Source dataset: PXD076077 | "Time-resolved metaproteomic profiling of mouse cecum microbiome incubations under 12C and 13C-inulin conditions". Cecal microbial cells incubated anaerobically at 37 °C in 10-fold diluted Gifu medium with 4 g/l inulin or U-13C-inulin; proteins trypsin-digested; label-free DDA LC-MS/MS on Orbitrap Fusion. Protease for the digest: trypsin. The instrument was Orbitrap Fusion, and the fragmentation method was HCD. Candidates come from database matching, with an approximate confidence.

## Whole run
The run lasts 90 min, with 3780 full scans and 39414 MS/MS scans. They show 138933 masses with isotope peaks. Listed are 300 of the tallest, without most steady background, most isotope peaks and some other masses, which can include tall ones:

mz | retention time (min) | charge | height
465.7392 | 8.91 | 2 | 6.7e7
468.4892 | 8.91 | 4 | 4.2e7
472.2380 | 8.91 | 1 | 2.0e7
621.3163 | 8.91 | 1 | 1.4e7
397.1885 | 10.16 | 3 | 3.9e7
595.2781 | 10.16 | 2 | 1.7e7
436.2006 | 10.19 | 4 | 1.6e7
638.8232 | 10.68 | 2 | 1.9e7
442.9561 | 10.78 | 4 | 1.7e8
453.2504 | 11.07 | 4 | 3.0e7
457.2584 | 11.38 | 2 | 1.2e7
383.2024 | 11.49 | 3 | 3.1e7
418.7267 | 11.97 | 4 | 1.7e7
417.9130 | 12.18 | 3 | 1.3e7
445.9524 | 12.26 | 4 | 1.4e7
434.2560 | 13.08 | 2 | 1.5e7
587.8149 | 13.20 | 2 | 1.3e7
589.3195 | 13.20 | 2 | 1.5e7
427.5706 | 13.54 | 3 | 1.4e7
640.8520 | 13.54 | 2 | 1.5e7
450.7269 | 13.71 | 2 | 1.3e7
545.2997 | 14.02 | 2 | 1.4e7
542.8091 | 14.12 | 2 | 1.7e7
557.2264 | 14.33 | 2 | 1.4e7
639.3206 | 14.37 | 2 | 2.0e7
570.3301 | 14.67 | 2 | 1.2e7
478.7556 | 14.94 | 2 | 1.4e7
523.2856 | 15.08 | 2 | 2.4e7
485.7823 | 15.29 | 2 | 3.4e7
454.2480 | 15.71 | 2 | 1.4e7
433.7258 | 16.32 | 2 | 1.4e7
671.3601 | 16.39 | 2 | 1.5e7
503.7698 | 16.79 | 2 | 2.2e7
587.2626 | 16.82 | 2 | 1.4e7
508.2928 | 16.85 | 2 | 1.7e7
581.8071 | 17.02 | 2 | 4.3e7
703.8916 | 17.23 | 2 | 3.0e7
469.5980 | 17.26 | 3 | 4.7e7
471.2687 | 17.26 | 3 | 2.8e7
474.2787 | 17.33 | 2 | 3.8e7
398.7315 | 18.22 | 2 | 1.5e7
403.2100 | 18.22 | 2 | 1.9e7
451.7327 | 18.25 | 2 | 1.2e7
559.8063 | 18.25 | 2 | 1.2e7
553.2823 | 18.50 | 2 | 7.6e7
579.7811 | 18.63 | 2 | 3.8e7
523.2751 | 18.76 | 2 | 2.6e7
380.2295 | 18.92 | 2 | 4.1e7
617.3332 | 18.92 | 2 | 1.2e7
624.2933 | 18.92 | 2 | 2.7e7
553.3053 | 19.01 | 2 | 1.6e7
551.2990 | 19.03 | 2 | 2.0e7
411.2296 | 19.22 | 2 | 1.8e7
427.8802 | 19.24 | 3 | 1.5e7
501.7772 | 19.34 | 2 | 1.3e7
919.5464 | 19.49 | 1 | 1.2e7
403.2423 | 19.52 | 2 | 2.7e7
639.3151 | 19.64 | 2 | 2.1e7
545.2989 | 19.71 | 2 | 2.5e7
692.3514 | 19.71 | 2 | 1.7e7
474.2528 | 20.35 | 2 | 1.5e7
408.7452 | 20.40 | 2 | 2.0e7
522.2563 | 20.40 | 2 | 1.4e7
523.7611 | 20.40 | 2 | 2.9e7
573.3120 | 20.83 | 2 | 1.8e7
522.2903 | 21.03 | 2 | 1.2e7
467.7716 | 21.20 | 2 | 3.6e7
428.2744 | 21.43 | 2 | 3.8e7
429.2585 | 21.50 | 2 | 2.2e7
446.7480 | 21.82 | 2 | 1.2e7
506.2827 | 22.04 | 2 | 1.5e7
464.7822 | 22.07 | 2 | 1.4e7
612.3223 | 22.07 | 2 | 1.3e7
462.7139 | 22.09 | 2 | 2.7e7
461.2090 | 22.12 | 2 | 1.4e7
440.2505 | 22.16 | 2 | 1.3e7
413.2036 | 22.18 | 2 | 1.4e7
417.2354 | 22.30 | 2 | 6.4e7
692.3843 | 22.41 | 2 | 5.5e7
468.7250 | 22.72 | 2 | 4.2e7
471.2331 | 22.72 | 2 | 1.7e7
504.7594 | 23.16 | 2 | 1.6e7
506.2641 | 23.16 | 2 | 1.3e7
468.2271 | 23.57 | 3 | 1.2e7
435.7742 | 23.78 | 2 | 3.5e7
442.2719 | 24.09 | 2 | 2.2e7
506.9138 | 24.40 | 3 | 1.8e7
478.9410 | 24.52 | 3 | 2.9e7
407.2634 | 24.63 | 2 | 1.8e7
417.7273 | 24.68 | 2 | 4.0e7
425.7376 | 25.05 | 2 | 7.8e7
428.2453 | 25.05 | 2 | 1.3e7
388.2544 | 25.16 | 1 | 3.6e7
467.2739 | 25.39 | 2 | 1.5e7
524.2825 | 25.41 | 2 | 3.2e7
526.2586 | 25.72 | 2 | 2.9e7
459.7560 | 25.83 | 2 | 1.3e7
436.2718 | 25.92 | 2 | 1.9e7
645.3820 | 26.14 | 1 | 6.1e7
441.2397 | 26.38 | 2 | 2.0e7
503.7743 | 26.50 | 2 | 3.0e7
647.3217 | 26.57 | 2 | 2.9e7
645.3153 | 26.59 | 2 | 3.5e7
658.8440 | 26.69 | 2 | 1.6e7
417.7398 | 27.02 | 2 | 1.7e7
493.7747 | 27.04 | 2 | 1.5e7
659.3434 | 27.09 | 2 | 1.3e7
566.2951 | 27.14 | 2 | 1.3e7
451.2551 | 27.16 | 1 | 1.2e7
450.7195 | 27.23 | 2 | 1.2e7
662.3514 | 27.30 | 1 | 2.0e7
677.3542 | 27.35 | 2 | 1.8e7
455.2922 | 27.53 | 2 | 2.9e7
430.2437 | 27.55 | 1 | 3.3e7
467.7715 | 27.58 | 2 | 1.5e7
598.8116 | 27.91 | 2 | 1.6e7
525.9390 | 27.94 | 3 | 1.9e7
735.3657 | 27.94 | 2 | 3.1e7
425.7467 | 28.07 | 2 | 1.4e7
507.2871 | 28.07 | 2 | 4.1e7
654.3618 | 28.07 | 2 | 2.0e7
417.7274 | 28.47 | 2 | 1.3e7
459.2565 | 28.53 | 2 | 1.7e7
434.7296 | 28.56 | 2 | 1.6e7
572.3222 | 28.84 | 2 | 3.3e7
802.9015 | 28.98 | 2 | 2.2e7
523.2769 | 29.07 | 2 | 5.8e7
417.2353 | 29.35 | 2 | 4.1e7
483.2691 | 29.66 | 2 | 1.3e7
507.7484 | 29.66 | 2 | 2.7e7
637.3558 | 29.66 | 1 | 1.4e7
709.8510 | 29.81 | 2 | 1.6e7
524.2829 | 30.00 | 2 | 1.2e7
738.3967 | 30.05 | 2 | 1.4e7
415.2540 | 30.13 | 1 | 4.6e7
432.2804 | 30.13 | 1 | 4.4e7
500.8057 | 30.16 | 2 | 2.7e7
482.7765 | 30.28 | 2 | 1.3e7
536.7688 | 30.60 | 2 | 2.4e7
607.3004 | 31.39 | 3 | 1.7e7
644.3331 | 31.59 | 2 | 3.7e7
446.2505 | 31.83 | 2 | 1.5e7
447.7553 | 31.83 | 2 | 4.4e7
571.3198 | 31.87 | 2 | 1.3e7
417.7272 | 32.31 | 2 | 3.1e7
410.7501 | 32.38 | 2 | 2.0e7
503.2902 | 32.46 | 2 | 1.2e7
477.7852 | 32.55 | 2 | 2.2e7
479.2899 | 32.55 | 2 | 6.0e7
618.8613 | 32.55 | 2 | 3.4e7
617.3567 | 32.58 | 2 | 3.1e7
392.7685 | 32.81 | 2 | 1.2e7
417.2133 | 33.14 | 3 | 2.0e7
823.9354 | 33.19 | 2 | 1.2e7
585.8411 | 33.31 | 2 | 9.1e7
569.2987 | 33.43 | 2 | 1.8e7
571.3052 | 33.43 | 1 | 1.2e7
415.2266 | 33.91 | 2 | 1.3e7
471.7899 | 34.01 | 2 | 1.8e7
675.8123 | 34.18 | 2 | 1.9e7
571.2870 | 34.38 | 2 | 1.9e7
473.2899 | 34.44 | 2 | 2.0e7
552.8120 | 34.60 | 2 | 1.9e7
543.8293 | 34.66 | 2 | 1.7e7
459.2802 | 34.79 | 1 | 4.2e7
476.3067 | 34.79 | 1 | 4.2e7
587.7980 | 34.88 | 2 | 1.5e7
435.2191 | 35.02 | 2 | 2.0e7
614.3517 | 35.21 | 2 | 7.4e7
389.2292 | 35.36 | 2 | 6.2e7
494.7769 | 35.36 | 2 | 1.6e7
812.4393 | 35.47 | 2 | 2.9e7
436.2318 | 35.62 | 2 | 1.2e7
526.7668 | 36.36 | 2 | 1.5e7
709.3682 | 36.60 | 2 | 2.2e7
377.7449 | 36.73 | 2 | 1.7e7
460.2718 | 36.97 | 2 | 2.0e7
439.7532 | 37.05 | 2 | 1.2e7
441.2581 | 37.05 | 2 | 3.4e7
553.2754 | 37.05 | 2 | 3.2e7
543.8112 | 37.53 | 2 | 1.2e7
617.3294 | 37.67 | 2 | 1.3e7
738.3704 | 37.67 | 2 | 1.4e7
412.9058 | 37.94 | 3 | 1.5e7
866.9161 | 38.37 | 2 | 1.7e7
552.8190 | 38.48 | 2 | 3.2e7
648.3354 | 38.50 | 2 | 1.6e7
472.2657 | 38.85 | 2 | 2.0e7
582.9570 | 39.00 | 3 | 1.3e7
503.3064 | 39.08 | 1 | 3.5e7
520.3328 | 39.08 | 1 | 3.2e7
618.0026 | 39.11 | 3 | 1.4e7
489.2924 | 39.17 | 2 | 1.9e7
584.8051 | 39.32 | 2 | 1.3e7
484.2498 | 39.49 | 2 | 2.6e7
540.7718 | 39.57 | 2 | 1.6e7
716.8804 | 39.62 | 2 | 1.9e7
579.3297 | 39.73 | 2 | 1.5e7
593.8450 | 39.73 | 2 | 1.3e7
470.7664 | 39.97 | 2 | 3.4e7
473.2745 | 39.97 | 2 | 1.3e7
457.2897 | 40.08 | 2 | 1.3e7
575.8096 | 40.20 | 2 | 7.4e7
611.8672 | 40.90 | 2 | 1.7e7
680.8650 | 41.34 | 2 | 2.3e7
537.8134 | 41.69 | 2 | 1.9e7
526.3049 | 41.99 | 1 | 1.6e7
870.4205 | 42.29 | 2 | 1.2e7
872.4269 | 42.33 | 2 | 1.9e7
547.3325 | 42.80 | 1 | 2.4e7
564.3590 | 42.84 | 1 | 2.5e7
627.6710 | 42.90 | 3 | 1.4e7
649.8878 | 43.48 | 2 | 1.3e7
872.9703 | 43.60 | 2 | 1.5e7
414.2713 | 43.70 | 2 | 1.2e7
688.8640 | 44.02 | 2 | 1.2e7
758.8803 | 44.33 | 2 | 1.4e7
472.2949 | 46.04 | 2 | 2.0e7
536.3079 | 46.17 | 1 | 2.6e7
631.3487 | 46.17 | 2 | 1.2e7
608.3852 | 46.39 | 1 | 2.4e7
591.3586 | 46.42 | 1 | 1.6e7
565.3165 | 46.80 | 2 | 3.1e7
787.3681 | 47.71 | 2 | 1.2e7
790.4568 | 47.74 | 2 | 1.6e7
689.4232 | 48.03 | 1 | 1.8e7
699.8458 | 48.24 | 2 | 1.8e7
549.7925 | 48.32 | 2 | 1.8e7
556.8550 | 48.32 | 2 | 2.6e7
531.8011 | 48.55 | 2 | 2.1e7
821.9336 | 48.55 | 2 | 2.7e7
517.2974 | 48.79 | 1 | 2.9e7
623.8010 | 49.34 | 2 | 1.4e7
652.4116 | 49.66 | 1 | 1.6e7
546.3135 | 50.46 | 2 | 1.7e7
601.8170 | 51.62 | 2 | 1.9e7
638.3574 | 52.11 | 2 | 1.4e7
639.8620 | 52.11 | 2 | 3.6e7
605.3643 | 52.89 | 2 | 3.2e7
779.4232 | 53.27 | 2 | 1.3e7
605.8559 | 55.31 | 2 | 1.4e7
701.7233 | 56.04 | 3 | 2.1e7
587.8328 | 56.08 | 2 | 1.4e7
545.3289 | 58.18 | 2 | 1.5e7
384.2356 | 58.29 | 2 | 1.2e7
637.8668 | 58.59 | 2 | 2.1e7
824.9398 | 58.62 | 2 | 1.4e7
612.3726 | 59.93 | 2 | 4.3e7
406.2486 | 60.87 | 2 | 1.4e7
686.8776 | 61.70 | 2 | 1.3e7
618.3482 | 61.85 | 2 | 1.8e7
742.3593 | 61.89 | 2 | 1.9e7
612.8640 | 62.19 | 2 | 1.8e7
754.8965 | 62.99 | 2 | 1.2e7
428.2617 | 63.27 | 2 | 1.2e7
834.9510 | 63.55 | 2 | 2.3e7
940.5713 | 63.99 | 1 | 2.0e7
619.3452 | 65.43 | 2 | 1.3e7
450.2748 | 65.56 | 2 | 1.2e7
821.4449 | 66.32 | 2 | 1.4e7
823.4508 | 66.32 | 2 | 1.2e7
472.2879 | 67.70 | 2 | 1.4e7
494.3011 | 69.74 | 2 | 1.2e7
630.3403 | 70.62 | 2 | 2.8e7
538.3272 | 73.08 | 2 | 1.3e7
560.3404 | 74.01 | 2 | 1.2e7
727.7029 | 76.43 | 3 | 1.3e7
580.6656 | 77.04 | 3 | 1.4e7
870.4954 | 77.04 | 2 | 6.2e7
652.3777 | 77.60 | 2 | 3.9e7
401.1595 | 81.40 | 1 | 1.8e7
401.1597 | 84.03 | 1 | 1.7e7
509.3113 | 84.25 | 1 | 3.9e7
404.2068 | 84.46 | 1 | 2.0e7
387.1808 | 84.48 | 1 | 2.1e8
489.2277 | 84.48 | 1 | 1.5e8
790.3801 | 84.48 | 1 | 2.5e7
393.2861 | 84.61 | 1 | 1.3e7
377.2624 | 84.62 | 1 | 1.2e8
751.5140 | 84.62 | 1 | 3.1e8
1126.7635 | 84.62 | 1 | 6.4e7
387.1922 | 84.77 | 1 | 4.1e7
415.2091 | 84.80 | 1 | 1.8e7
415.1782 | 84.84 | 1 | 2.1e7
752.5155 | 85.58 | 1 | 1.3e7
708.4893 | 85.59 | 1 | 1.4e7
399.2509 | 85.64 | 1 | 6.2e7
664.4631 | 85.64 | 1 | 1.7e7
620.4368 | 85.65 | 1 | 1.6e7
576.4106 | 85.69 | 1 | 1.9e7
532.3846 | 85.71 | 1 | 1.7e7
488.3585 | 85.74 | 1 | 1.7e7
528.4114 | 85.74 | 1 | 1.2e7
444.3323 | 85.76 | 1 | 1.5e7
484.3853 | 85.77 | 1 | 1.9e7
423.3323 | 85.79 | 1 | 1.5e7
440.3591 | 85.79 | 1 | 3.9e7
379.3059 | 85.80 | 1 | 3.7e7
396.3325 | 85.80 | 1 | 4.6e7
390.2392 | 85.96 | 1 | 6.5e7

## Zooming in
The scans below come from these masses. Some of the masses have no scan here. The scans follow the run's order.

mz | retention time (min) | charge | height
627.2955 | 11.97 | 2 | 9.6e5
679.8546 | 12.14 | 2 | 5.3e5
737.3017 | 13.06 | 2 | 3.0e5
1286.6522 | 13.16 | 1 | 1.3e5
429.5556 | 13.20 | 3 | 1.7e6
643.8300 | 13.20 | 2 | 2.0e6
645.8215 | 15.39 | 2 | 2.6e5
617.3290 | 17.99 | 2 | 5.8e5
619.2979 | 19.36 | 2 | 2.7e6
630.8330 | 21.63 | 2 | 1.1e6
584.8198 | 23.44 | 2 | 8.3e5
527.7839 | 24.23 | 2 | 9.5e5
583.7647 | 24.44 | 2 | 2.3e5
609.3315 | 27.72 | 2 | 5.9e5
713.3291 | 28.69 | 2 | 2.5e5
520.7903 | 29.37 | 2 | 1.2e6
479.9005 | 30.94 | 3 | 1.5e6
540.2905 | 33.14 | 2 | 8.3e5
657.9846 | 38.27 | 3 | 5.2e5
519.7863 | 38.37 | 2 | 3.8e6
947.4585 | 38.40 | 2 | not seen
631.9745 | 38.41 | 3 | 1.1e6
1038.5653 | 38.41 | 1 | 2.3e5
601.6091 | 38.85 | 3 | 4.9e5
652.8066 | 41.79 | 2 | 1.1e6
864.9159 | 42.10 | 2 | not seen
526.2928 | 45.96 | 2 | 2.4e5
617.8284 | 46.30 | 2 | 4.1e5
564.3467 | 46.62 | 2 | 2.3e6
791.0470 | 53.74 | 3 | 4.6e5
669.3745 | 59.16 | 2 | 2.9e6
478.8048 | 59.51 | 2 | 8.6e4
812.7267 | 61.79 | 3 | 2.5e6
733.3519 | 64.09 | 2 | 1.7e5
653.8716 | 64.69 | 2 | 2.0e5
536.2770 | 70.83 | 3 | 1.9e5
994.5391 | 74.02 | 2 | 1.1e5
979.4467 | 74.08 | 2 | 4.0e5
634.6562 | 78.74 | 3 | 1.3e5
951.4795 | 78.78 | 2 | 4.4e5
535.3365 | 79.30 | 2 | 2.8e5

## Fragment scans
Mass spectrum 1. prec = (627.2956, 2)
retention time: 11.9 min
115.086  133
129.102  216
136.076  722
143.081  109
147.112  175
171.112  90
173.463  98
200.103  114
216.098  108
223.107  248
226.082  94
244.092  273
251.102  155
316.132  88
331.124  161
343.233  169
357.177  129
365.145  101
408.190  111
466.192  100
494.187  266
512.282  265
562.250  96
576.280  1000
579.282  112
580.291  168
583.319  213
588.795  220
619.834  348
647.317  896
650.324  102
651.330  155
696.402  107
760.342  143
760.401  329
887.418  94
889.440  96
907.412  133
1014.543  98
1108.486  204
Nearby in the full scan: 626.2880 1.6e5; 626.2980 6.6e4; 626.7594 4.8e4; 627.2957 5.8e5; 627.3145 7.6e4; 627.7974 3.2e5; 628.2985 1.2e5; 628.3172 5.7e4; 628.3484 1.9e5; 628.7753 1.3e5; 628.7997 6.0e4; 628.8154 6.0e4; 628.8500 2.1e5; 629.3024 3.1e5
Sequence: YSNEIAPAM[+15.9949]NK
Estimated probability: 0.99
Marked peaks: 129.102 y1-H2O+ | 136.076 Y immonium | 147.112 y1+ | 216.098 NE-CO internal | 223.107 a2+ | 226.082 NE-H2O internal | 244.092 NE internal | 251.102 b2+ | 316.132 PAM[+15.9949] internal | 331.124 SNE internal | 357.177 NEI internal | 365.145 b3+ | 408.190 y3+ | 466.192 a4+ | 494.187 b4+ | 512.282 y5-CH4SO+ | 576.280 y5+ | 583.319 y6-CH4SO+ | 647.317 y6+ | 696.402 y7-CH4SO+ | 760.401 y7+ | 889.440 y8+

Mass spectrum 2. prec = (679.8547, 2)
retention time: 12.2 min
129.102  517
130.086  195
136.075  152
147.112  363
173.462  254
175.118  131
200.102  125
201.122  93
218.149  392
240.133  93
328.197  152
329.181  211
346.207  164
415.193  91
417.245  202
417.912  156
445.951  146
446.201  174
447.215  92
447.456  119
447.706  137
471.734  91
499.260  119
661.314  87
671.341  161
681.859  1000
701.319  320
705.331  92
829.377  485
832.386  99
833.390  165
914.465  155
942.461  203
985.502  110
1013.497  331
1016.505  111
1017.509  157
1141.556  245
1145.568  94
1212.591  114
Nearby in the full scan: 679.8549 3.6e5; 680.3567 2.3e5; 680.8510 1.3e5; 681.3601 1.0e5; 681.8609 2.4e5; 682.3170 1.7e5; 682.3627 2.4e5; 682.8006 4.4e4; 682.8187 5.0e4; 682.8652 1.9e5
Sequence: RNEVSDQIAQAK
Estimated probability: 0.99
Marked peaks: 129.102 y1-H2O+ | 130.086 y1-NH3+ | 147.112 y1+ | 200.102 AQ internal | 201.122 y2-NH3+ | 218.149 y2+ | 328.197 y3-H2O+ | 329.181 y3-NH3+ | 346.207 y3+ | 415.193 b7++ | 417.245 y4+ | 471.734 b8++ | 499.260 b4+ | 671.341 p-NH3++ | 701.319 b6+ | 829.377 b7+ | 914.465 a8+ | 942.461 b8+ | 985.502 a9+ | 1013.497 b9+ | 1141.556 b10+ | 1212.591 b11+

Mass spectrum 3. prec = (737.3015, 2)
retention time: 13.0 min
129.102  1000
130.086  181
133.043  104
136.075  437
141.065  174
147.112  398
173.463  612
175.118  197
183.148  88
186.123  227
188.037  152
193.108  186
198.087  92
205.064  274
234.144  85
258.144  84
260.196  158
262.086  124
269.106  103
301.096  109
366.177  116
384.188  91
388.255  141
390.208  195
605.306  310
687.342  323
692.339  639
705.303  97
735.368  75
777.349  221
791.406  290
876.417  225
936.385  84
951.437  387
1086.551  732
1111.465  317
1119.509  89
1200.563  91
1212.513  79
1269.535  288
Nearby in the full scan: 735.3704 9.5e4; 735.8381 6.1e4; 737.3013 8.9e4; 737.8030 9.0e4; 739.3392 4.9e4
Sequence: GM[+15.9949]GTC[+57.0215]C[+57.0215]VSGC[+57.0215]GAIK
Estimated probability: 0.99
Marked peaks: 129.102 y1-H2O+ | 130.086 y1-NH3+ | 133.043 C(cam) immonium | 141.065 b2-CH4SO+ | 147.112 y1+ | 198.087 b3-CH4SO+ | 205.064 b2+ | 260.196 y2+ | 262.086 b3+ | 388.255 y4+ | 605.306 y6+ | 692.339 y7+ | 705.303 p-CH4SO++ | 791.406 y8+ | 951.437 y9+ | 1111.465 y10+ | 1212.513 y11+ | 1269.535 y12+

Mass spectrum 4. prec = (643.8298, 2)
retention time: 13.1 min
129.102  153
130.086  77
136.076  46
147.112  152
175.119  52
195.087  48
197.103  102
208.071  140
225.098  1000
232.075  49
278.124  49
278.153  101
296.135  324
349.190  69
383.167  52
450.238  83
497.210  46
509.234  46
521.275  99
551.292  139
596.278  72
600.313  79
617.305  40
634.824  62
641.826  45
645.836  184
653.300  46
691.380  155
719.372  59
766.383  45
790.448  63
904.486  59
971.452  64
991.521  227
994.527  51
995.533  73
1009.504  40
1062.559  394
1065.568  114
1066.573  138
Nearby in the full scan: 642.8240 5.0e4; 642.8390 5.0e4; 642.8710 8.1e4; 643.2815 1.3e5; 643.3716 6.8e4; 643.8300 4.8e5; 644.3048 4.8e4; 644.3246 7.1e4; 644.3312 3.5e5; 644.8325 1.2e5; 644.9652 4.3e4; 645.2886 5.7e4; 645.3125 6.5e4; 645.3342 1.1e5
Sequence: SHASNVGIATAMK
Estimated probability: 0.99
Marked peaks: 129.102 y1-H2O+ | 130.086 y1-NH3+ | 147.112 y1+ | 197.103 a2+ | 225.098 b2+ | 278.124 b3-H2O+ | 278.153 y2+ | 296.135 b3+ | 349.190 y3+ | 383.167 b4+ | 450.238 y4+ | 497.210 b5+ | 521.275 y5+ | 596.278 b6+ | 600.313 y12++ | 634.824 p-H2O++ | 653.300 b7+ | 691.380 y7+ | 766.383 b8+ | 790.448 y8+ | 904.486 y9+ | 991.521 y10+ | 1009.504 b11+ | 1062.559 y11+

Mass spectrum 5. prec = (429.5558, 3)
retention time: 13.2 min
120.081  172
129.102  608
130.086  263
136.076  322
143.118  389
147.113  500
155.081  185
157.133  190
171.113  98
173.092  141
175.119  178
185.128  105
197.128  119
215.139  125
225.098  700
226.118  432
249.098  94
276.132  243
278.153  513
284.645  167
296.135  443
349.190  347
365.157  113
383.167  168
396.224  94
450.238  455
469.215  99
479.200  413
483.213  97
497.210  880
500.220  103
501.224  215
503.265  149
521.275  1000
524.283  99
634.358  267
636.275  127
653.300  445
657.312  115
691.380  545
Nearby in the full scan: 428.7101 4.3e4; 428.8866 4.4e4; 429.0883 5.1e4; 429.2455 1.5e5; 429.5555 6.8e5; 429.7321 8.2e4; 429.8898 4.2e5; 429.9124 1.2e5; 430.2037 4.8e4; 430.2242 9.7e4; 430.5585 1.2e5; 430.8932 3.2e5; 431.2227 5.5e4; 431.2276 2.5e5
Same neutral mass as scan 4, in a different charge state and at about the same time. Recurring here: that scan's b5+, b7+, y1+, y2+, y3+, y4+, y5+ and y7+.
Sequence: SHASNVGIATAMK
Estimated probability: 0.99
Marked peaks: 129.102 y1-H2O+ | 130.086 y1-NH3+ | 143.118 GI-CO internal | 147.113 y1+ | 155.081 AT-H2O internal | 157.133 IA-CO internal | 171.113 GI internal | 173.092 AT internal | 185.128 IA internal | 225.098 b2+ | 278.153 y2+ | 296.135 b3+ | 349.190 y3+ | 365.157 b4-H2O+ | 383.167 b4+ | 450.238 y4+ | 469.215 a5+ | 479.200 b5-H2O+ | 497.210 b5+ | 503.265 y5-H2O+ | 521.275 y5+ | 634.358 y6+ | 636.275 b7-NH3+ | 653.300 b7+ | 691.380 y7+

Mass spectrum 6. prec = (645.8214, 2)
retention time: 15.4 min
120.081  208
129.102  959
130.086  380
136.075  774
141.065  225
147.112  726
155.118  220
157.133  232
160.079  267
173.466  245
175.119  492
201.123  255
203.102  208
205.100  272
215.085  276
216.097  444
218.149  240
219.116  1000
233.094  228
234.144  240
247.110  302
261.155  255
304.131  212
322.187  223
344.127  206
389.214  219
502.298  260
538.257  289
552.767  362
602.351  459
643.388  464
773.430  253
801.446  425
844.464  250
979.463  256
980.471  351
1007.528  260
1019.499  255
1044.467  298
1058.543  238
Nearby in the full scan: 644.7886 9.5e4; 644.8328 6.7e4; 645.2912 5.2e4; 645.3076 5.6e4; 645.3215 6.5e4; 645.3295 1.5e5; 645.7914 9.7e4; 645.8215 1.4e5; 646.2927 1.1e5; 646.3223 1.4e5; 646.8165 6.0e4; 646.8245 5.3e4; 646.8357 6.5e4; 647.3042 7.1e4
Sequence: MTEQGEIIQNK
Estimated probability: 0.99
Marked peaks: 129.102 y1-H2O+ | 130.086 y1-NH3+ | 147.112 y1+ | 205.100 a2+ | 215.085 b2-H2O+ | 233.094 b2+ | 261.155 y2+ | 344.127 b3-H2O+ | 389.214 y3+ | 502.298 y4+ | 801.446 y7+ | 1058.543 y9+

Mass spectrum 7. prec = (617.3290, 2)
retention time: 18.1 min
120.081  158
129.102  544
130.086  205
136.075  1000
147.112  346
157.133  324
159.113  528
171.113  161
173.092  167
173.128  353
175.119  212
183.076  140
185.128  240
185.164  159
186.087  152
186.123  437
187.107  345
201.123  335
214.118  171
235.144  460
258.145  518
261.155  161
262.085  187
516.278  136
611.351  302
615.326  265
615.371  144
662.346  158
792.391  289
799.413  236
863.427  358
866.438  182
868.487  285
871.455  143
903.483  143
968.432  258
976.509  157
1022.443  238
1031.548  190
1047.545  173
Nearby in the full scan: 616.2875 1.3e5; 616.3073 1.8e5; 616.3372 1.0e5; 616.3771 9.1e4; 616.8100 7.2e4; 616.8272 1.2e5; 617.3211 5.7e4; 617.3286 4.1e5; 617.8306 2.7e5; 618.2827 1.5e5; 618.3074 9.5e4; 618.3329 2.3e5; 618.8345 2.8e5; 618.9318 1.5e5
Sequence: SVAIASTM[+15.9949]GPGVK
Estimated probability: 0.90
Marked peaks: 129.102 y1-H2O+ | 130.086 y1-NH3+ | 147.112 y1+ | 159.113 a2+ | 187.107 b2+ | 258.145 b3+ | 792.391 y8+ | 863.427 y9+ | 976.509 y10+ | 1047.545 y11+

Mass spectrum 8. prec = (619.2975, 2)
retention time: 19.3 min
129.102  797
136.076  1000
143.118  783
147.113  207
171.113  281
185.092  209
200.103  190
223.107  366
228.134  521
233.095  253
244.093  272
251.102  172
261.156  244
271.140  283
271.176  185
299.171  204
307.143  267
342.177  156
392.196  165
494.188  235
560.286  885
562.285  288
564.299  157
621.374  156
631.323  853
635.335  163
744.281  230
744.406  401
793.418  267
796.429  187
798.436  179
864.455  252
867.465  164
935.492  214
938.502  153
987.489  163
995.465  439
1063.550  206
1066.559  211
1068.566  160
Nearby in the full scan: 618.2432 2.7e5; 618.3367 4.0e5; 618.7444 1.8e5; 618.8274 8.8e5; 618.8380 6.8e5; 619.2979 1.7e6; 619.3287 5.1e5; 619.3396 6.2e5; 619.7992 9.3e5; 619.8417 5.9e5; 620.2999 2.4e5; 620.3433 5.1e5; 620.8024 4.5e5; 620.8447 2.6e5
Relative to scan 1, this peptide measures about 16.00 Da lighter. Recurring here: that scan's b2+, b4+ and y1+. Moved by the same mass: that scan's y3+ to 392.196, y5+ to 560.286, y6+ to 631.323, y7+ to 744.406.
Sequence: YSNEIAPAMNK
Estimated probability: 0.99
Marked peaks: 129.102 y1-H2O+ | 136.076 Y immonium | 147.113 y1+ | 223.107 a2+ | 233.095 b2-H2O+ | 251.102 b2+ | 261.156 y2+ | 392.196 y3+ | 494.188 b4+ | 560.286 y5+ | 631.323 y6+ | 744.406 y7+ | 987.489 y9+

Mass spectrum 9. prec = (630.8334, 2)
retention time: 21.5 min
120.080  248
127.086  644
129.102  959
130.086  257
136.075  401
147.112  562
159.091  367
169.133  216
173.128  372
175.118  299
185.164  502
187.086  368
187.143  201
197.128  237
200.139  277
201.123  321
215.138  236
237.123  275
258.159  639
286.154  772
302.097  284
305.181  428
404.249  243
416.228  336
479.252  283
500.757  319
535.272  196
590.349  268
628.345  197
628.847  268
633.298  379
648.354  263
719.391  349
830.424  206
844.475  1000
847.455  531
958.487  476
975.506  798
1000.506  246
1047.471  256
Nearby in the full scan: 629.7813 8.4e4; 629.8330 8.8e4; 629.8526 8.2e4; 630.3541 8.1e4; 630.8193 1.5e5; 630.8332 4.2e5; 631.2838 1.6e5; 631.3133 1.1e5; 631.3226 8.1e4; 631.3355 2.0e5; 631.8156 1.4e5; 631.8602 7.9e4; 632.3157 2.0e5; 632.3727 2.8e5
Sequence: VWQQESVVSAK
Estimated probability: 0.99
Marked peaks: 129.102 y1-H2O+ | 130.086 y1-NH3+ | 147.112 y1+ | 159.091 W immonium | 200.139 y2-H2O+ | 201.123 y2-NH3+ | 258.159 a2+ | 286.154 b2+ | 305.181 y3+ | 404.249 y4+ | 479.252 y9-H2O++ | 590.349 y6+ | 719.391 y7+ | 830.424 y8-NH3+ | 847.455 y8+ | 958.487 y9-NH3+ | 975.506 y9+

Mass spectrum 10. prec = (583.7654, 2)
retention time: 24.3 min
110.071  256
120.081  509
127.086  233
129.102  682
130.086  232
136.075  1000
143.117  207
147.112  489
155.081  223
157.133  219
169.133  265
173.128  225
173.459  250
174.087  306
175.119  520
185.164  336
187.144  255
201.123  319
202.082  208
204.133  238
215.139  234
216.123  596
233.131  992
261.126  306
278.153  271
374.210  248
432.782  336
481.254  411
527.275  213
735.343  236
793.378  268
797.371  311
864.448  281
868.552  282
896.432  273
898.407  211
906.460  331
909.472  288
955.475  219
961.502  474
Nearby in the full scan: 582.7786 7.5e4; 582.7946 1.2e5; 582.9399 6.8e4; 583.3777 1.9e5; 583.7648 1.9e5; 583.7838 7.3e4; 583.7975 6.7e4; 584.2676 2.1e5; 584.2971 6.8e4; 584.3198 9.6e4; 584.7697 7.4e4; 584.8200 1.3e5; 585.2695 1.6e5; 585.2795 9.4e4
Sequence: GPNYNSPFDR
Estimated probability: 0.90
Marked peaks: 120.081 F immonium | 127.086 a2+ | 136.075 Y immonium | 155.081 b2+ | 175.119 y1+ | 735.343 y6+ | 898.407 y7+

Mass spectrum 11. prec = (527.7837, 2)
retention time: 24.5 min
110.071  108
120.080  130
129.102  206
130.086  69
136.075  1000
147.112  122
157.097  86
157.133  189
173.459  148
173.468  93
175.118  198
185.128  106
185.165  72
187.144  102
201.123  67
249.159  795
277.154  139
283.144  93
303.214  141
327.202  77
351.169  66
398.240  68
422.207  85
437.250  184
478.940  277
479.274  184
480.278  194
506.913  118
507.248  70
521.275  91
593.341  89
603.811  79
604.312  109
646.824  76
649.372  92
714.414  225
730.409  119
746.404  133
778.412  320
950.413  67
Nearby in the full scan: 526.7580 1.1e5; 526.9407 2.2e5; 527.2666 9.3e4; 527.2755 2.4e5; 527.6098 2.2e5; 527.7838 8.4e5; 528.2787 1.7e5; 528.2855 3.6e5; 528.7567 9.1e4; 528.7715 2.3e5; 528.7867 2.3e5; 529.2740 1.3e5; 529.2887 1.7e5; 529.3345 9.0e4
Sequence: YLSGIVAGM[+15.9949]K
Estimated probability: 0.99
Marked peaks: 129.102 y1-H2O+ | 130.086 y1-NH3+ | 136.075 Y immonium | 147.112 y1+ | 201.123 LS internal | 249.159 a2+ | 277.154 b2+ | 351.169 y3+ | 422.207 y4+ | 437.250 y9-H2O++ | 521.275 y5+ | 714.414 y8-CH4SO+ | 778.412 y8+

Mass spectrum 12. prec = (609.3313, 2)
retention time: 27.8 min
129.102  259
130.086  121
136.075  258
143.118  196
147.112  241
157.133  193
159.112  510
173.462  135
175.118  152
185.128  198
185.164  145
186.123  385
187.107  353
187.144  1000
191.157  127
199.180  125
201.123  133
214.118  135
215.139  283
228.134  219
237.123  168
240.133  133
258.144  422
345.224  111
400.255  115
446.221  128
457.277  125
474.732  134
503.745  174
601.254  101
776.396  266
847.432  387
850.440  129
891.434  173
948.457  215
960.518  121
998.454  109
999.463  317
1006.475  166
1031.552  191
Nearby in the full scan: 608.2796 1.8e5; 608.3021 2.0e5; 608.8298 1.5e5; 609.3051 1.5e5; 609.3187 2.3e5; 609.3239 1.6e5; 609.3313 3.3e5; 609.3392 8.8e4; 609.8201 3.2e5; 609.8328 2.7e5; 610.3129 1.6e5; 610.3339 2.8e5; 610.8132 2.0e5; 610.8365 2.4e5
Relative to scan 7, the neutral mass is about 16.00 Da lighter. Recurring here: that scan's b2+, b3+ and y1+. Moved by the same mass: that scan's y8+ to 776.396, y9+ to 847.432, y10+ to 960.518, y11+ to 1031.552.
Sequence: SVAIASTMGPGVK
Estimated probability: 0.99
Marked peaks: 129.102 y1-H2O+ | 130.086 y1-NH3+ | 147.112 y1+ | 159.112 a2+ | 187.107 b2+ | 240.133 b3-H2O+ | 258.144 b3+ | 400.255 y4+ | 457.277 y5+ | 776.396 y8+ | 847.432 y9+ | 960.518 y10+ | 1031.552 y11+

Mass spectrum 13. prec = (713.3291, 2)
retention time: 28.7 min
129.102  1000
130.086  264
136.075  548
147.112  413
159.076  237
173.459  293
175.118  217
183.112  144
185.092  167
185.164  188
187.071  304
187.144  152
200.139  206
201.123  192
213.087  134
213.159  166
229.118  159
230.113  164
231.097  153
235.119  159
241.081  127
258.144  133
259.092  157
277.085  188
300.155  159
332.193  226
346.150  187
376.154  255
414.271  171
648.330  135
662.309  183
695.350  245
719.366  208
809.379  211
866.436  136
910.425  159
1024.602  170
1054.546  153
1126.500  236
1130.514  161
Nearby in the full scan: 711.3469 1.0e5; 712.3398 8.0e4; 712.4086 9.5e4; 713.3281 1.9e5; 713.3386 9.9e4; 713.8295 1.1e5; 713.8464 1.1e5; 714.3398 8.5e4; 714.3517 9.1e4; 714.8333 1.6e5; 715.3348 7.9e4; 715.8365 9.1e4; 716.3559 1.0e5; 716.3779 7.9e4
Sequence: DAIDTTFTNDGQK
Estimated probability: 0.99
Marked peaks: 129.102 y1-H2O+ | 130.086 y1-NH3+ | 147.112 y1+ | 159.076 a2+ | 187.071 b2+ | 258.144 y2-NH3+ | 300.155 b3+ | 332.193 y3+ | 662.309 y6+ | 809.379 y7+ | 910.425 y8+ | 1126.500 y10+

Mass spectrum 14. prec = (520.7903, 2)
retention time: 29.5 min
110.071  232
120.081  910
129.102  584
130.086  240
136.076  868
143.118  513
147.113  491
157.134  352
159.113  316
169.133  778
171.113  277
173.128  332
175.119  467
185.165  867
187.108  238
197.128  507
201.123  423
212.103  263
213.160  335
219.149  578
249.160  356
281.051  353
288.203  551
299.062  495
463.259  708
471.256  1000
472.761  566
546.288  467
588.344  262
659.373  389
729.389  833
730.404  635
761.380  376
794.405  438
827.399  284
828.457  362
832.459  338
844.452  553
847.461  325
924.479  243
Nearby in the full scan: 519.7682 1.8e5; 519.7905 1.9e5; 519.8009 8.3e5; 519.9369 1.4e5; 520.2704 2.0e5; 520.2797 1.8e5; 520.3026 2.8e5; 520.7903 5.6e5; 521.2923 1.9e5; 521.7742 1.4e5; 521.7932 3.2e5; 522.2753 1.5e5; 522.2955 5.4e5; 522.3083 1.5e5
Sequence: VPNAIEEIR
Estimated probability: 0.99
Marked peaks: 169.133 a2+ | 175.119 y1+ | 197.128 b2+ | 288.203 y2+ | 471.256 y8++ | 546.288 y4+ | 659.373 y5+ | 730.404 y6+ | 844.452 y7+ | 924.479 y8-NH3+

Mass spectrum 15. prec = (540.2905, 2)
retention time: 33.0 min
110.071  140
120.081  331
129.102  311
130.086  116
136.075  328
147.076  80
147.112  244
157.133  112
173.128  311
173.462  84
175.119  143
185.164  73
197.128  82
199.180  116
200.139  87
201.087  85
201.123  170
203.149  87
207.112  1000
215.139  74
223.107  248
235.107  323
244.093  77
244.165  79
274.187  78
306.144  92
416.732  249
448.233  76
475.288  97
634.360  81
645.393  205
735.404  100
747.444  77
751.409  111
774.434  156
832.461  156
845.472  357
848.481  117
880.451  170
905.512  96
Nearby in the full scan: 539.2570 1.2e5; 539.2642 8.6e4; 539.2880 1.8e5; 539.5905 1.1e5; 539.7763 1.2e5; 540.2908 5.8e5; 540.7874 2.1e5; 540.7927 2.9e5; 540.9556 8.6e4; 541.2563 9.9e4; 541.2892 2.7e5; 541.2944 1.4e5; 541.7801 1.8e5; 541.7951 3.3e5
Sequence: SFAEGITGAVK
Estimated probability: 0.90
Also possible: SFAEKELQK - 0.10
Different peptides fit this precursor.
Marked peaks, taking the likeliest candidate: 120.081 F immonium | 129.102 y1-H2O+ | 130.086 y1-NH3+ | 147.112 y1+ | 197.128 IT-H2O internal | 201.087 AE internal | 207.112 a2+ | 215.139 IT internal | 235.107 b2+ | 306.144 b3+ | 475.288 y5+ | 645.393 y7+ | 774.434 y8+ | 845.472 y9+

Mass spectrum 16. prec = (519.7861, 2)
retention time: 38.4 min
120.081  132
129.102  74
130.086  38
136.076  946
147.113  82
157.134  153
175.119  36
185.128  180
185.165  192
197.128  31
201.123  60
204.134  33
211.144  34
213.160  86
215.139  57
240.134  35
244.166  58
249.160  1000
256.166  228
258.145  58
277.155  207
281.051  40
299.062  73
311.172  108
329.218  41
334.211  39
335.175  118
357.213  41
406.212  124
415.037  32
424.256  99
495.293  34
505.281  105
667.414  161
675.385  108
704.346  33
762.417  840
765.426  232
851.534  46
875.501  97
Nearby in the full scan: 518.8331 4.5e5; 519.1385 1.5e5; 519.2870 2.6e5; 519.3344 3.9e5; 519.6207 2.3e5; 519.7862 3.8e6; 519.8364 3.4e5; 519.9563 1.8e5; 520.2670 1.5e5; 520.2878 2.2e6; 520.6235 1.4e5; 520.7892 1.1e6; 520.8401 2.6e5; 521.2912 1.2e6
Against scan 11, the neutral mass is about 16.00 Da lighter. Recurring here: that scan's b2+ and y1+. Moved by the same mass: that scan's y3+ to 335.175, y4+ to 406.212, y5+ to 505.281, y8+ to 762.417.
Sequence: YLSGIVAGMK
Estimated probability: 0.99
Marked peaks: 129.102 y1-H2O+ | 130.086 y1-NH3+ | 136.076 Y immonium | 147.113 y1+ | 185.165 IV-CO internal | 201.123 LS internal | 213.160 IV internal | 240.134 LSG-H2O internal | 249.160 a2+ | 258.145 LSG internal | 277.155 b2+ | 335.175 y3+ | 357.213 SGIV internal | 406.212 y4+ | 505.281 y5+ | 675.385 y7+ | 762.417 y8+ | 875.501 y9+

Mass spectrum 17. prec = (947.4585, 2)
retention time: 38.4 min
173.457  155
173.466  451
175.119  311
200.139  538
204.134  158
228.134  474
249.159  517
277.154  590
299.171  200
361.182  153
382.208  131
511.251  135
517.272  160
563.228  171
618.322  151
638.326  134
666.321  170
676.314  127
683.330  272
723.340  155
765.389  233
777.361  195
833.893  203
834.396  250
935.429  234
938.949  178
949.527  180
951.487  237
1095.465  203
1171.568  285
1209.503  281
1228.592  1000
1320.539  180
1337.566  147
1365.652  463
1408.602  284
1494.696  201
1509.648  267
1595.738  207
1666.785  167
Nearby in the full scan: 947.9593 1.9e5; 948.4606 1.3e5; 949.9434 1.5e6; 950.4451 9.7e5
Sequence: NIATEHGGYSVFTGVGER
Estimated probability: 0.99
Marked peaks: 175.119 y1+ | 200.139 a2+ | 228.134 b2+ | 299.171 b3+ | 361.182 y3+ | 382.208 b4-H2O+ | 511.251 b5-H2O+ | 517.272 y5+ | 618.322 y6+ | 638.326 a6+ | 666.321 b6+ | 683.330 y13++ | 723.340 b7+ | 765.389 y7+ | 833.893 y16++ | 834.396 y16++ isotope | 938.949 p-NH3++ | 951.487 y9+ | 1171.568 y11+ | 1228.592 y12+ | 1365.652 y13+ | 1494.696 y14+ | 1595.738 y15+ | 1666.785 y16+

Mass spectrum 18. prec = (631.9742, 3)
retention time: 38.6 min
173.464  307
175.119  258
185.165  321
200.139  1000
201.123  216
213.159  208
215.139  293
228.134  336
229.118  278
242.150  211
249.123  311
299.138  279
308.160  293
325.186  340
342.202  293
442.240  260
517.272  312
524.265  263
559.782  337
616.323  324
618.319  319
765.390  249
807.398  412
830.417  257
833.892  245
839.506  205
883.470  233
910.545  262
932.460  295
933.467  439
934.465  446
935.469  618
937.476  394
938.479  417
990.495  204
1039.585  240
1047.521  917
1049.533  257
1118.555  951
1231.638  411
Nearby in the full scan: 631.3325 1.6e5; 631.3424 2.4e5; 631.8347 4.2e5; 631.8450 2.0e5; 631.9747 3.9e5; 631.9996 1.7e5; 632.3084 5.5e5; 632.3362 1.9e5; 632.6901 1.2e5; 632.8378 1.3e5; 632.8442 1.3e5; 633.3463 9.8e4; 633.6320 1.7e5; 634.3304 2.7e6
Same neutral mass as scan 17, at another charge and at about the same time. Recurring here: that scan's b2+, y1+, y5+, y6+, y7+ and y16++.
Sequence: NIATEHGGYSVFTGVGER
Estimated probability: 0.90
Marked peaks: 175.119 y1+ | 200.139 a2+ | 228.134 b2+ | 442.240 y4-H2O+ | 517.272 y5+ | 618.319 y6+ | 765.390 y7+ | 833.892 y16++ | 934.465 y9-NH3+

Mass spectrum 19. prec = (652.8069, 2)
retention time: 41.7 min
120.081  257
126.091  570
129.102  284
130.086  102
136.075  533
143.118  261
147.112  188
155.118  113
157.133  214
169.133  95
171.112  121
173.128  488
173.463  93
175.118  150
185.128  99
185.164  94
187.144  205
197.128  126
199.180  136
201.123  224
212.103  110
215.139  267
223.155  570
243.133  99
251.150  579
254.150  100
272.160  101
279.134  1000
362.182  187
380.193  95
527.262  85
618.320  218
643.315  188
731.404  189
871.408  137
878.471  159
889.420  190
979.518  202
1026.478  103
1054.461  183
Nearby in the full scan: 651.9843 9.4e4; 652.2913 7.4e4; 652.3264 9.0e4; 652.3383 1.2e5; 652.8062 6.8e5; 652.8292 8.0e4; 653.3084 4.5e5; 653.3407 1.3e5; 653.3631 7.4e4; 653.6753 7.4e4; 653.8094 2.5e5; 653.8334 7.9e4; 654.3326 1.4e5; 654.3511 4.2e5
Sequence: HLEFFNTHPY
Estimated probability: 0.99
Marked peaks: 120.081 F immonium | 136.075 Y immonium | 215.139 LE-CO internal | 223.155 a2+ | 243.133 LE internal | 251.150 b2+ | 279.134 y2+ | 362.182 b3-H2O+ | 380.193 b3+ | 527.262 b4+ | 871.408 b7-H2O+ | 889.420 b7+ | 1026.478 b8+ | 1054.461 y8+

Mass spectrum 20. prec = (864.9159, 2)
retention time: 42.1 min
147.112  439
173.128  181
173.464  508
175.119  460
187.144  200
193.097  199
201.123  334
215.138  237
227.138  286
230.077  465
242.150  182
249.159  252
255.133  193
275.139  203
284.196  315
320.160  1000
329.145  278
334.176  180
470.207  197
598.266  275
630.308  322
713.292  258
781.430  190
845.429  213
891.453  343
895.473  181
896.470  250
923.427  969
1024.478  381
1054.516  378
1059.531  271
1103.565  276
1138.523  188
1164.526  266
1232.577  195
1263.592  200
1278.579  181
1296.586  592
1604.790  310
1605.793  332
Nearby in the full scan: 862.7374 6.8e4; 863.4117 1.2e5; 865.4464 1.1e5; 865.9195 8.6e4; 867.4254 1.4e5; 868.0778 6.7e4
Sequence: VGYLGTNTPIDQC[+57.0215]YK
Estimated probability: 0.99
Marked peaks: 147.112 y1+ | 320.160 b3+ | 334.176 GYL internal | 470.207 y3+ | 598.266 y4+ | 713.292 y5+ | 923.427 y7+ | 1024.478 y8+ | 1138.523 y9+ | 1278.579 y11-H2O+ | 1296.586 y11+

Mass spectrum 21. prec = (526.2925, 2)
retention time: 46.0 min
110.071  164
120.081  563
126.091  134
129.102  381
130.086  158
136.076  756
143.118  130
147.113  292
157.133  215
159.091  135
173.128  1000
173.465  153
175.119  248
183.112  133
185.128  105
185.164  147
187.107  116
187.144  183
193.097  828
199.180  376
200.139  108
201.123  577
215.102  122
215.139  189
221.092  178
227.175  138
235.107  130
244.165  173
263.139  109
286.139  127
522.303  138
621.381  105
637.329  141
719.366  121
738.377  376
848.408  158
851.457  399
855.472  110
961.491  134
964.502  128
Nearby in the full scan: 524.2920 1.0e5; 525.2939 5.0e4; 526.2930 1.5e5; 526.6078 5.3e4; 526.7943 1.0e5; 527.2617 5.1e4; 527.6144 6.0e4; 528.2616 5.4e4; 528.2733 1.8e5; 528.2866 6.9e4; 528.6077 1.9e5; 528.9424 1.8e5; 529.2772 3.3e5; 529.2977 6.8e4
Sequence: SLITDIYAR
Estimated probability: 0.99
Marked peaks: 136.076 Y immonium | 173.128 a2+ | 175.119 y1+ | 183.112 b2-H2O+ | 201.123 b2+ | 522.303 y4+ | 637.329 y5+ | 738.377 y6+ | 851.457 y7+

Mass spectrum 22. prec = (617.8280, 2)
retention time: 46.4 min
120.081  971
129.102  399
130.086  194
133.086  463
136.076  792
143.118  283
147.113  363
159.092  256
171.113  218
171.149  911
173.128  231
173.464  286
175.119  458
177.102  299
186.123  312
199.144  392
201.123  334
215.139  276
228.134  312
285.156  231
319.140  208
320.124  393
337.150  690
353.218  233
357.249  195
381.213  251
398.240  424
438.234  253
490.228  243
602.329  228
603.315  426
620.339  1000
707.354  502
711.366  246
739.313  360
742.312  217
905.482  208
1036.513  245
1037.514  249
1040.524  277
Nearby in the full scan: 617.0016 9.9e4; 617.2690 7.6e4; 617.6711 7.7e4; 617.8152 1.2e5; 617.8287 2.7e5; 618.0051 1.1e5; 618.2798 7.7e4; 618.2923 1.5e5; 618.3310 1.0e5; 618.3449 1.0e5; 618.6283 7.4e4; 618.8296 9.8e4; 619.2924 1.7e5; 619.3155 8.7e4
Sequence: VVDTLPNAMFK
Estimated probability: 0.90
Marked peaks: 120.081 F immonium | 129.102 y1-H2O+ | 130.086 y1-NH3+ | 147.113 y1+ | 171.149 a2+ | 199.144 b2+ | 707.354 y6+ | 1036.513 y9+ | 1037.514 y9+ isotope

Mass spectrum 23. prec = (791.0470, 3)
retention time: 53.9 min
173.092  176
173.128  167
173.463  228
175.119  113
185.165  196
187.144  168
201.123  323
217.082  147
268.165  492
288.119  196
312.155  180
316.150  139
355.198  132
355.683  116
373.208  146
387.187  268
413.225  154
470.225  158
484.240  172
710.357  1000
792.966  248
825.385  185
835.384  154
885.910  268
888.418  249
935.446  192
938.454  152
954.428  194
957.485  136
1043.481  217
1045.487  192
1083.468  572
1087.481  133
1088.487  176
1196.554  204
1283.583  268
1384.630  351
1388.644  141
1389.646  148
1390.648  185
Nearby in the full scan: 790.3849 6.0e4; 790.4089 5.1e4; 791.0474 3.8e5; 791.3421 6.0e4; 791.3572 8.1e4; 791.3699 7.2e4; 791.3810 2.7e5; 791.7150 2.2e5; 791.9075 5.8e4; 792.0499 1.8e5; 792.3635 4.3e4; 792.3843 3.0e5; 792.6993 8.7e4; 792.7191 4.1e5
Sequence: ATISEVTGEVTSIEEDPAEHTR
Estimated probability: 0.99
Marked peaks: 173.092 b2+ | 173.128 IS-CO internal | 175.119 y1+ | 201.123 IS internal | 217.082 SE internal | 268.165 b3-H2O+ | 288.119 TGE internal | 316.150 SEV internal | 355.198 b4-H2O+ | 355.683 y6++ | 373.208 b4+ | 387.187 EVTG internal | 413.225 y3+ | 484.240 b5-H2O+ | 710.357 y6+ | 825.385 y7+ | 835.384 y15++ | 885.910 y16++ | 935.446 y17++ | 954.428 y8+ | 1043.481 y19++ | 1083.468 y9+ | 1196.554 y10+ | 1283.583 y11+ | 1384.630 y12+

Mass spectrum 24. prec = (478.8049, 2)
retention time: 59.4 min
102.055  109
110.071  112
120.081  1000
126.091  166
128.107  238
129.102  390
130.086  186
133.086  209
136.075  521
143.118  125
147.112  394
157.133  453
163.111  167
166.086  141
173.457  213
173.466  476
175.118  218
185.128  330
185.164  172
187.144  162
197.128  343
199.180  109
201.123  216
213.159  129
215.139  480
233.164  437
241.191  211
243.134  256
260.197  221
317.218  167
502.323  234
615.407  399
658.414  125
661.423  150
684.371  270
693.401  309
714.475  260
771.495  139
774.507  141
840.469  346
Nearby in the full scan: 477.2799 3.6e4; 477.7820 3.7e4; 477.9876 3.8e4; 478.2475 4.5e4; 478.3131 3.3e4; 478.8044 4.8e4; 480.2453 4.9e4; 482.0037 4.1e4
Sequence: ELVLEILK
Estimated probability: 0.85
Marked peaks: 102.055 a1+ | 129.102 y1-H2O+ | 130.086 y1-NH3+ | 147.112 y1+ | 215.139 a2+ | 243.134 b2+ | 260.197 y2+ | 502.323 y4+ | 615.407 y5+ | 714.475 y6+

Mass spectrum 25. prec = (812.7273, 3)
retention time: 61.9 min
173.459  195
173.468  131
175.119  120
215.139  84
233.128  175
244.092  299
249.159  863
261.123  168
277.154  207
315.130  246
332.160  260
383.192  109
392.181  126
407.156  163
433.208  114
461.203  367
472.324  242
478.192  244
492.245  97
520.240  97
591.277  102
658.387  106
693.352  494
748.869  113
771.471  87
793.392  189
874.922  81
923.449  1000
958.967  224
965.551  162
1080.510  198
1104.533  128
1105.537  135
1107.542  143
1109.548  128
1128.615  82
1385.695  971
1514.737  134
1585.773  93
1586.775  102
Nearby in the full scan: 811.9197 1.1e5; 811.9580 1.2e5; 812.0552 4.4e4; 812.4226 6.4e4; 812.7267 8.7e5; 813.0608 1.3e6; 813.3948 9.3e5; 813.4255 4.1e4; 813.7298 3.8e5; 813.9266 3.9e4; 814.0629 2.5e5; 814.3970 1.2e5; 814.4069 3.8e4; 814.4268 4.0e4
Sequence: none found

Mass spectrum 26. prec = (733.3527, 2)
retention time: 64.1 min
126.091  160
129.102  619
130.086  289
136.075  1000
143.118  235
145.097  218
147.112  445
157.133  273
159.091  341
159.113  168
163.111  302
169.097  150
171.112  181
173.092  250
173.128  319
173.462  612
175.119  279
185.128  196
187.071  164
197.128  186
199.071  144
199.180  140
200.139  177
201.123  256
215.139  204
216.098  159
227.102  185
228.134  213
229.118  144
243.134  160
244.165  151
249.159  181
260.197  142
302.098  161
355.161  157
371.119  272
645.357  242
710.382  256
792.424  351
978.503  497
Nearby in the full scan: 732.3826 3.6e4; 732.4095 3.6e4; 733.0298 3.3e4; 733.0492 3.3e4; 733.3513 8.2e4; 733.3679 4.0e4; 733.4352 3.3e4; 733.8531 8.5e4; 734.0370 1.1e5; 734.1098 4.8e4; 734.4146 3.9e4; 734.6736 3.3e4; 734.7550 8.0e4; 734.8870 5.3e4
Sequence: DGESVWFGNDVLK
Estimated probability: 0.99
Marked peaks: 129.102 y1-H2O+ | 130.086 y1-NH3+ | 147.112 y1+ | 159.091 W immonium | 260.197 y2+ | 302.098 b3+ | 371.119 b4-H2O+ | 645.357 y6+ | 792.424 y7+ | 978.503 y8+

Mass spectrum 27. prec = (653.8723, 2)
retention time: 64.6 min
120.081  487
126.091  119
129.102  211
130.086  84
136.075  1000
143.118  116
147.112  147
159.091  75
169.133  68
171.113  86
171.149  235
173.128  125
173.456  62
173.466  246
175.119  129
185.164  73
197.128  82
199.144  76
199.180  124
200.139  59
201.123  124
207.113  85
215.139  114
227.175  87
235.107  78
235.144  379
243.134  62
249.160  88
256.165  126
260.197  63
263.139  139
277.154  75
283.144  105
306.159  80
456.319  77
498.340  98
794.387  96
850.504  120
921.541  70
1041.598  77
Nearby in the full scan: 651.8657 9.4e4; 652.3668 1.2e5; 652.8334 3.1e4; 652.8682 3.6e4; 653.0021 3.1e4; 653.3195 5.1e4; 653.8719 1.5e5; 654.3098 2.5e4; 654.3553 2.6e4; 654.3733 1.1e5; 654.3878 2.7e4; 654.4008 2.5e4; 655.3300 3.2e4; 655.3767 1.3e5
Sequence: LSNAASFVGSILK
Estimated probability: 0.50
Also possible: LSNASAFVGSILK - 0.20; LSNASAFIGSVLK - 0.20
Different peptides fit this precursor.
Marked peaks, taking the likeliest candidate: 120.081 F immonium | 129.102 y1-H2O+ | 130.086 y1-NH3+ | 147.112 y1+ | 173.128 a2+ | 201.123 b2+ | 260.197 y2+ | 850.504 y8+ | 921.541 y9+

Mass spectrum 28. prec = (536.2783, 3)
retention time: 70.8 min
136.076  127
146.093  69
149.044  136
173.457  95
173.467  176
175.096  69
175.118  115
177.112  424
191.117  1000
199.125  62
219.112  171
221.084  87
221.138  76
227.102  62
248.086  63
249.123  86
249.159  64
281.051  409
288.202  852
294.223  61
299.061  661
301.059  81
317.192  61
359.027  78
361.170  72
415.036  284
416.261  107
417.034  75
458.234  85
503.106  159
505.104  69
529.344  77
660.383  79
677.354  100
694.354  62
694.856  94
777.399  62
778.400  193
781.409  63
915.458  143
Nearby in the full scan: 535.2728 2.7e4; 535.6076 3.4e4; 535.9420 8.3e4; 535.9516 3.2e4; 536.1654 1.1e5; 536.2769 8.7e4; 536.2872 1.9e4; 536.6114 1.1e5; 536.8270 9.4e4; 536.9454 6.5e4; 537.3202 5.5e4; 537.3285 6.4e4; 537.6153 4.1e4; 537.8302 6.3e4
Sequence: no confident match

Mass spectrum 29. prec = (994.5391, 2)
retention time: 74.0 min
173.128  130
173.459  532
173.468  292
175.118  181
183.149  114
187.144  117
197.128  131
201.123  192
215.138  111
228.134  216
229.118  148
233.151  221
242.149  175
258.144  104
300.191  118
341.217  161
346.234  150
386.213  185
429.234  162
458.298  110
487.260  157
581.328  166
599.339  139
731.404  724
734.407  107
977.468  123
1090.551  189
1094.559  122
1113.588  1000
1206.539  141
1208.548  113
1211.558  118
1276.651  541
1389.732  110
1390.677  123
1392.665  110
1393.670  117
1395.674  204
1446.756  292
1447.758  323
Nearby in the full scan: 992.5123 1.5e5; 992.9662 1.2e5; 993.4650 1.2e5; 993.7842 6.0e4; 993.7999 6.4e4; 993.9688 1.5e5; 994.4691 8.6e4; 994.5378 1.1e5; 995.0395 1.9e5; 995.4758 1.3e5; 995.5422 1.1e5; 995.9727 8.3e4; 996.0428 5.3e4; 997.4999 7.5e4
Sequence: SIVELGIYPAVDPLASTSR
Estimated probability: 0.99
Marked peaks: 173.128 a2+ | 175.118 y1+ | 201.123 b2+ | 229.118 VE internal | 300.191 b3+ | 429.234 b4+ | 581.328 b6-H2O+ | 599.339 b6+ | 731.404 y7+ | 1113.588 y11+ | 1276.651 y12+ | 1389.732 y13+ | 1446.756 y14+ | 1447.758 y14+ isotope

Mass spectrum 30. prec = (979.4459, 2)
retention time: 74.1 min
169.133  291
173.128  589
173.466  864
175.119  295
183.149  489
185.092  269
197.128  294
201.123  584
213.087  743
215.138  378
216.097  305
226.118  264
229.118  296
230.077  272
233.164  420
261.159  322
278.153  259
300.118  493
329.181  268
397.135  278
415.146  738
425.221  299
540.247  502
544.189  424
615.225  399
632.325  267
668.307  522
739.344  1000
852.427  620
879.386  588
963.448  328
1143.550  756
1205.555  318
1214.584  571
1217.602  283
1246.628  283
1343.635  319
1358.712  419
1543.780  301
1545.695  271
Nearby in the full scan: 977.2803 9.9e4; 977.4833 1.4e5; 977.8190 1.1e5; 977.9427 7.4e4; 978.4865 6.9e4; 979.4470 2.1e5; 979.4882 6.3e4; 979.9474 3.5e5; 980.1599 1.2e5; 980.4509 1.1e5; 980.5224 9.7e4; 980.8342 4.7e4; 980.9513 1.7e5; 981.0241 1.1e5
Sequence: ISPDSDEAYQLAQDFMK
Estimated probability: 0.99
Marked peaks: 173.128 a2+ | 185.092 SP internal | 201.123 b2+ | 213.087 PD internal | 278.153 y2+ | 300.118 SPD internal | 415.146 PDSD internal | 425.221 y3+ | 540.247 y4+ | 544.189 PDSDE internal | 615.225 PDSDEA internal | 668.307 y5+ | 739.344 y6+ | 852.427 y7+ | 879.386 y15++ | 1143.550 y9+ | 1214.584 y10+ | 1343.635 y11+ | 1545.695 y13+

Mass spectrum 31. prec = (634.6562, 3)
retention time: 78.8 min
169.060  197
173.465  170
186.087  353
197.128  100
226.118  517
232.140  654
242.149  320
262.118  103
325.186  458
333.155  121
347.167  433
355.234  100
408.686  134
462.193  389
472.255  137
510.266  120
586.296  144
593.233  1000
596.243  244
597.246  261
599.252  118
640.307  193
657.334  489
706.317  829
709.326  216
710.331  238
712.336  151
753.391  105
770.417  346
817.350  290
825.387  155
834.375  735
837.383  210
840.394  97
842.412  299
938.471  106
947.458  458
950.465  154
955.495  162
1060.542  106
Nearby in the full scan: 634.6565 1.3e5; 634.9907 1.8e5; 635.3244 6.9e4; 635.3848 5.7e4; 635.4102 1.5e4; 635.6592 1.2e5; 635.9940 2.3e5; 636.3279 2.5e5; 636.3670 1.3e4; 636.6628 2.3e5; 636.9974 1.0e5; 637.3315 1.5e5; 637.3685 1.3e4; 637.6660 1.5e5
Sequence: ANPQVFNALLQIMDDGR
Estimated probability: 0.99
Marked peaks: 169.060 b2-NH3+ | 186.087 b2+ | 226.118 PQ internal | 232.140 y2+ | 242.149 LQ internal | 262.118 FN internal | 325.186 PQV internal | 333.155 FNA internal | 347.167 y3+ | 355.234 LLQ internal | 408.686 y7-H2O++ | 462.193 y4+ | 472.255 PQVF internal | 510.266 b5+ | 586.296 PQVFN internal | 593.233 y5+ | 640.307 b6-NH3+ | 657.334 b6+ | 706.317 y6+ | 817.350 y7-NH3+ | 825.387 b8-NH3+ | 834.375 y7+ | 842.412 b8+ | 938.471 b9-NH3+ | 947.458 y8+ | 955.495 b9+ | 1060.542 y9+

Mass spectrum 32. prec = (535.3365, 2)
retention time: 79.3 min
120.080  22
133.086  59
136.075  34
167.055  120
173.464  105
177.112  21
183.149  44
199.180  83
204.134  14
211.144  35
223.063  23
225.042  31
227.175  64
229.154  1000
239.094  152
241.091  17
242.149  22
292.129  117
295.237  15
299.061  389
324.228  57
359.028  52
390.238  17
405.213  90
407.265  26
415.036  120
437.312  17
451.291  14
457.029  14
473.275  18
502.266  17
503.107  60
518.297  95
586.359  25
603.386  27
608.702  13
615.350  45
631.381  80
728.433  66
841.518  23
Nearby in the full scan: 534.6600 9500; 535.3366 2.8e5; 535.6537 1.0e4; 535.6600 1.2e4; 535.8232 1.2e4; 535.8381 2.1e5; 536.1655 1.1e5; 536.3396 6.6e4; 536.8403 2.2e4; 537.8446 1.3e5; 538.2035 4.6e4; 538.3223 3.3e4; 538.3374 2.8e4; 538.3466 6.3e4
Sequence: LIYQLPIPL
Estimated probability: 0.50
Also possible: LIYQLPLPL - 0.50
The I/L forms fit the peaks equally well.
Marked peaks, taking the likeliest candidate: 136.075 Y immonium | 199.180 a2+ | 211.144 y2-H2O+ | 227.175 b2+ | 229.154 y2+ | 242.149 QL internal | 292.129 YQ internal | 324.228 y3-H2O+ | 390.238 b3+ | 405.213 IYQ internal | 502.266 YQLP internal | 518.297 b4+ | 603.386 a5+ | 631.381 b5+ | 728.433 b6+ | 841.518 b7+

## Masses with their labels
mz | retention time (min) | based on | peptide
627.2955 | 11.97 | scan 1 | YSNEIAPAM[+15.9949]NK
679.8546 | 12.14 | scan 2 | RNEVSDQIAQAK
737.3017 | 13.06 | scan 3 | GM[+15.9949]GTC[+57.0215]C[+57.0215]VSGC[+57.0215]GAIK
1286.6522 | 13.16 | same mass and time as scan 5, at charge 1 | SHASNVGIATAMK
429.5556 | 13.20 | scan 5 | SHASNVGIATAMK
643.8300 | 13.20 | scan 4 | SHASNVGIATAMK
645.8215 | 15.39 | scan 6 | MTEQGEIIQNK
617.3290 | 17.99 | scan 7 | SVAIASTM[+15.9949]GPGVK
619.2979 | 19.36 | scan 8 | YSNEIAPAMNK
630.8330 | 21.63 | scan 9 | VWQQESVVSAK
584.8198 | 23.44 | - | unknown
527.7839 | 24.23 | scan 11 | YLSGIVAGM[+15.9949]K
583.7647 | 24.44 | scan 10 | GPNYNSPFDR
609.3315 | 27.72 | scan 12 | SVAIASTMGPGVK
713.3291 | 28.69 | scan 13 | DAIDTTFTNDGQK
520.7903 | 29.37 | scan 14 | VPNAIEEIR
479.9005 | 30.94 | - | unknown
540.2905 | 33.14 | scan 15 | SFAEGITGAVK
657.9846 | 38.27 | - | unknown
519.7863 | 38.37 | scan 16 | YLSGIVAGMK
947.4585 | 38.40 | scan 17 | NIATEHGGYSVFTGVGER
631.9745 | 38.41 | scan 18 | NIATEHGGYSVFTGVGER
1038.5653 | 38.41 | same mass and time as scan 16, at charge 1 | YLSGIVAGMK
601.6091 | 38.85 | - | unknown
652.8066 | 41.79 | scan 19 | HLEFFNTHPY
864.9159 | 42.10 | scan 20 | VGYLGTNTPIDQC[+57.0215]YK
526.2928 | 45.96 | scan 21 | SLITDIYAR
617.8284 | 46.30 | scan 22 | VVDTLPNAMFK
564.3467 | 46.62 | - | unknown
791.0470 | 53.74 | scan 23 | ATISEVTGEVTSIEEDPAEHTR
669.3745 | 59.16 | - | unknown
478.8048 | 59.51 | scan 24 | ELVLEILK
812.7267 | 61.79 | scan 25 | unknown
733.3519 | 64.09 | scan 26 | DGESVWFGNDVLK
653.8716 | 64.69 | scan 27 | LSNAASFVGSILK (only a guess)
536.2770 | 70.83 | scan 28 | unknown
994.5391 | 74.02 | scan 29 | SIVELGIYPAVDPLASTSR
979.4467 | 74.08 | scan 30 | ISPDSDEAYQLAQDFMK
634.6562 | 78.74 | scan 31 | ANPQVFNALLQIMDDGR
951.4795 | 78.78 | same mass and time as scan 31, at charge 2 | ANPQVFNALLQIMDDGR
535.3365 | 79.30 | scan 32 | LIYQLPIPL (I or L uncertain)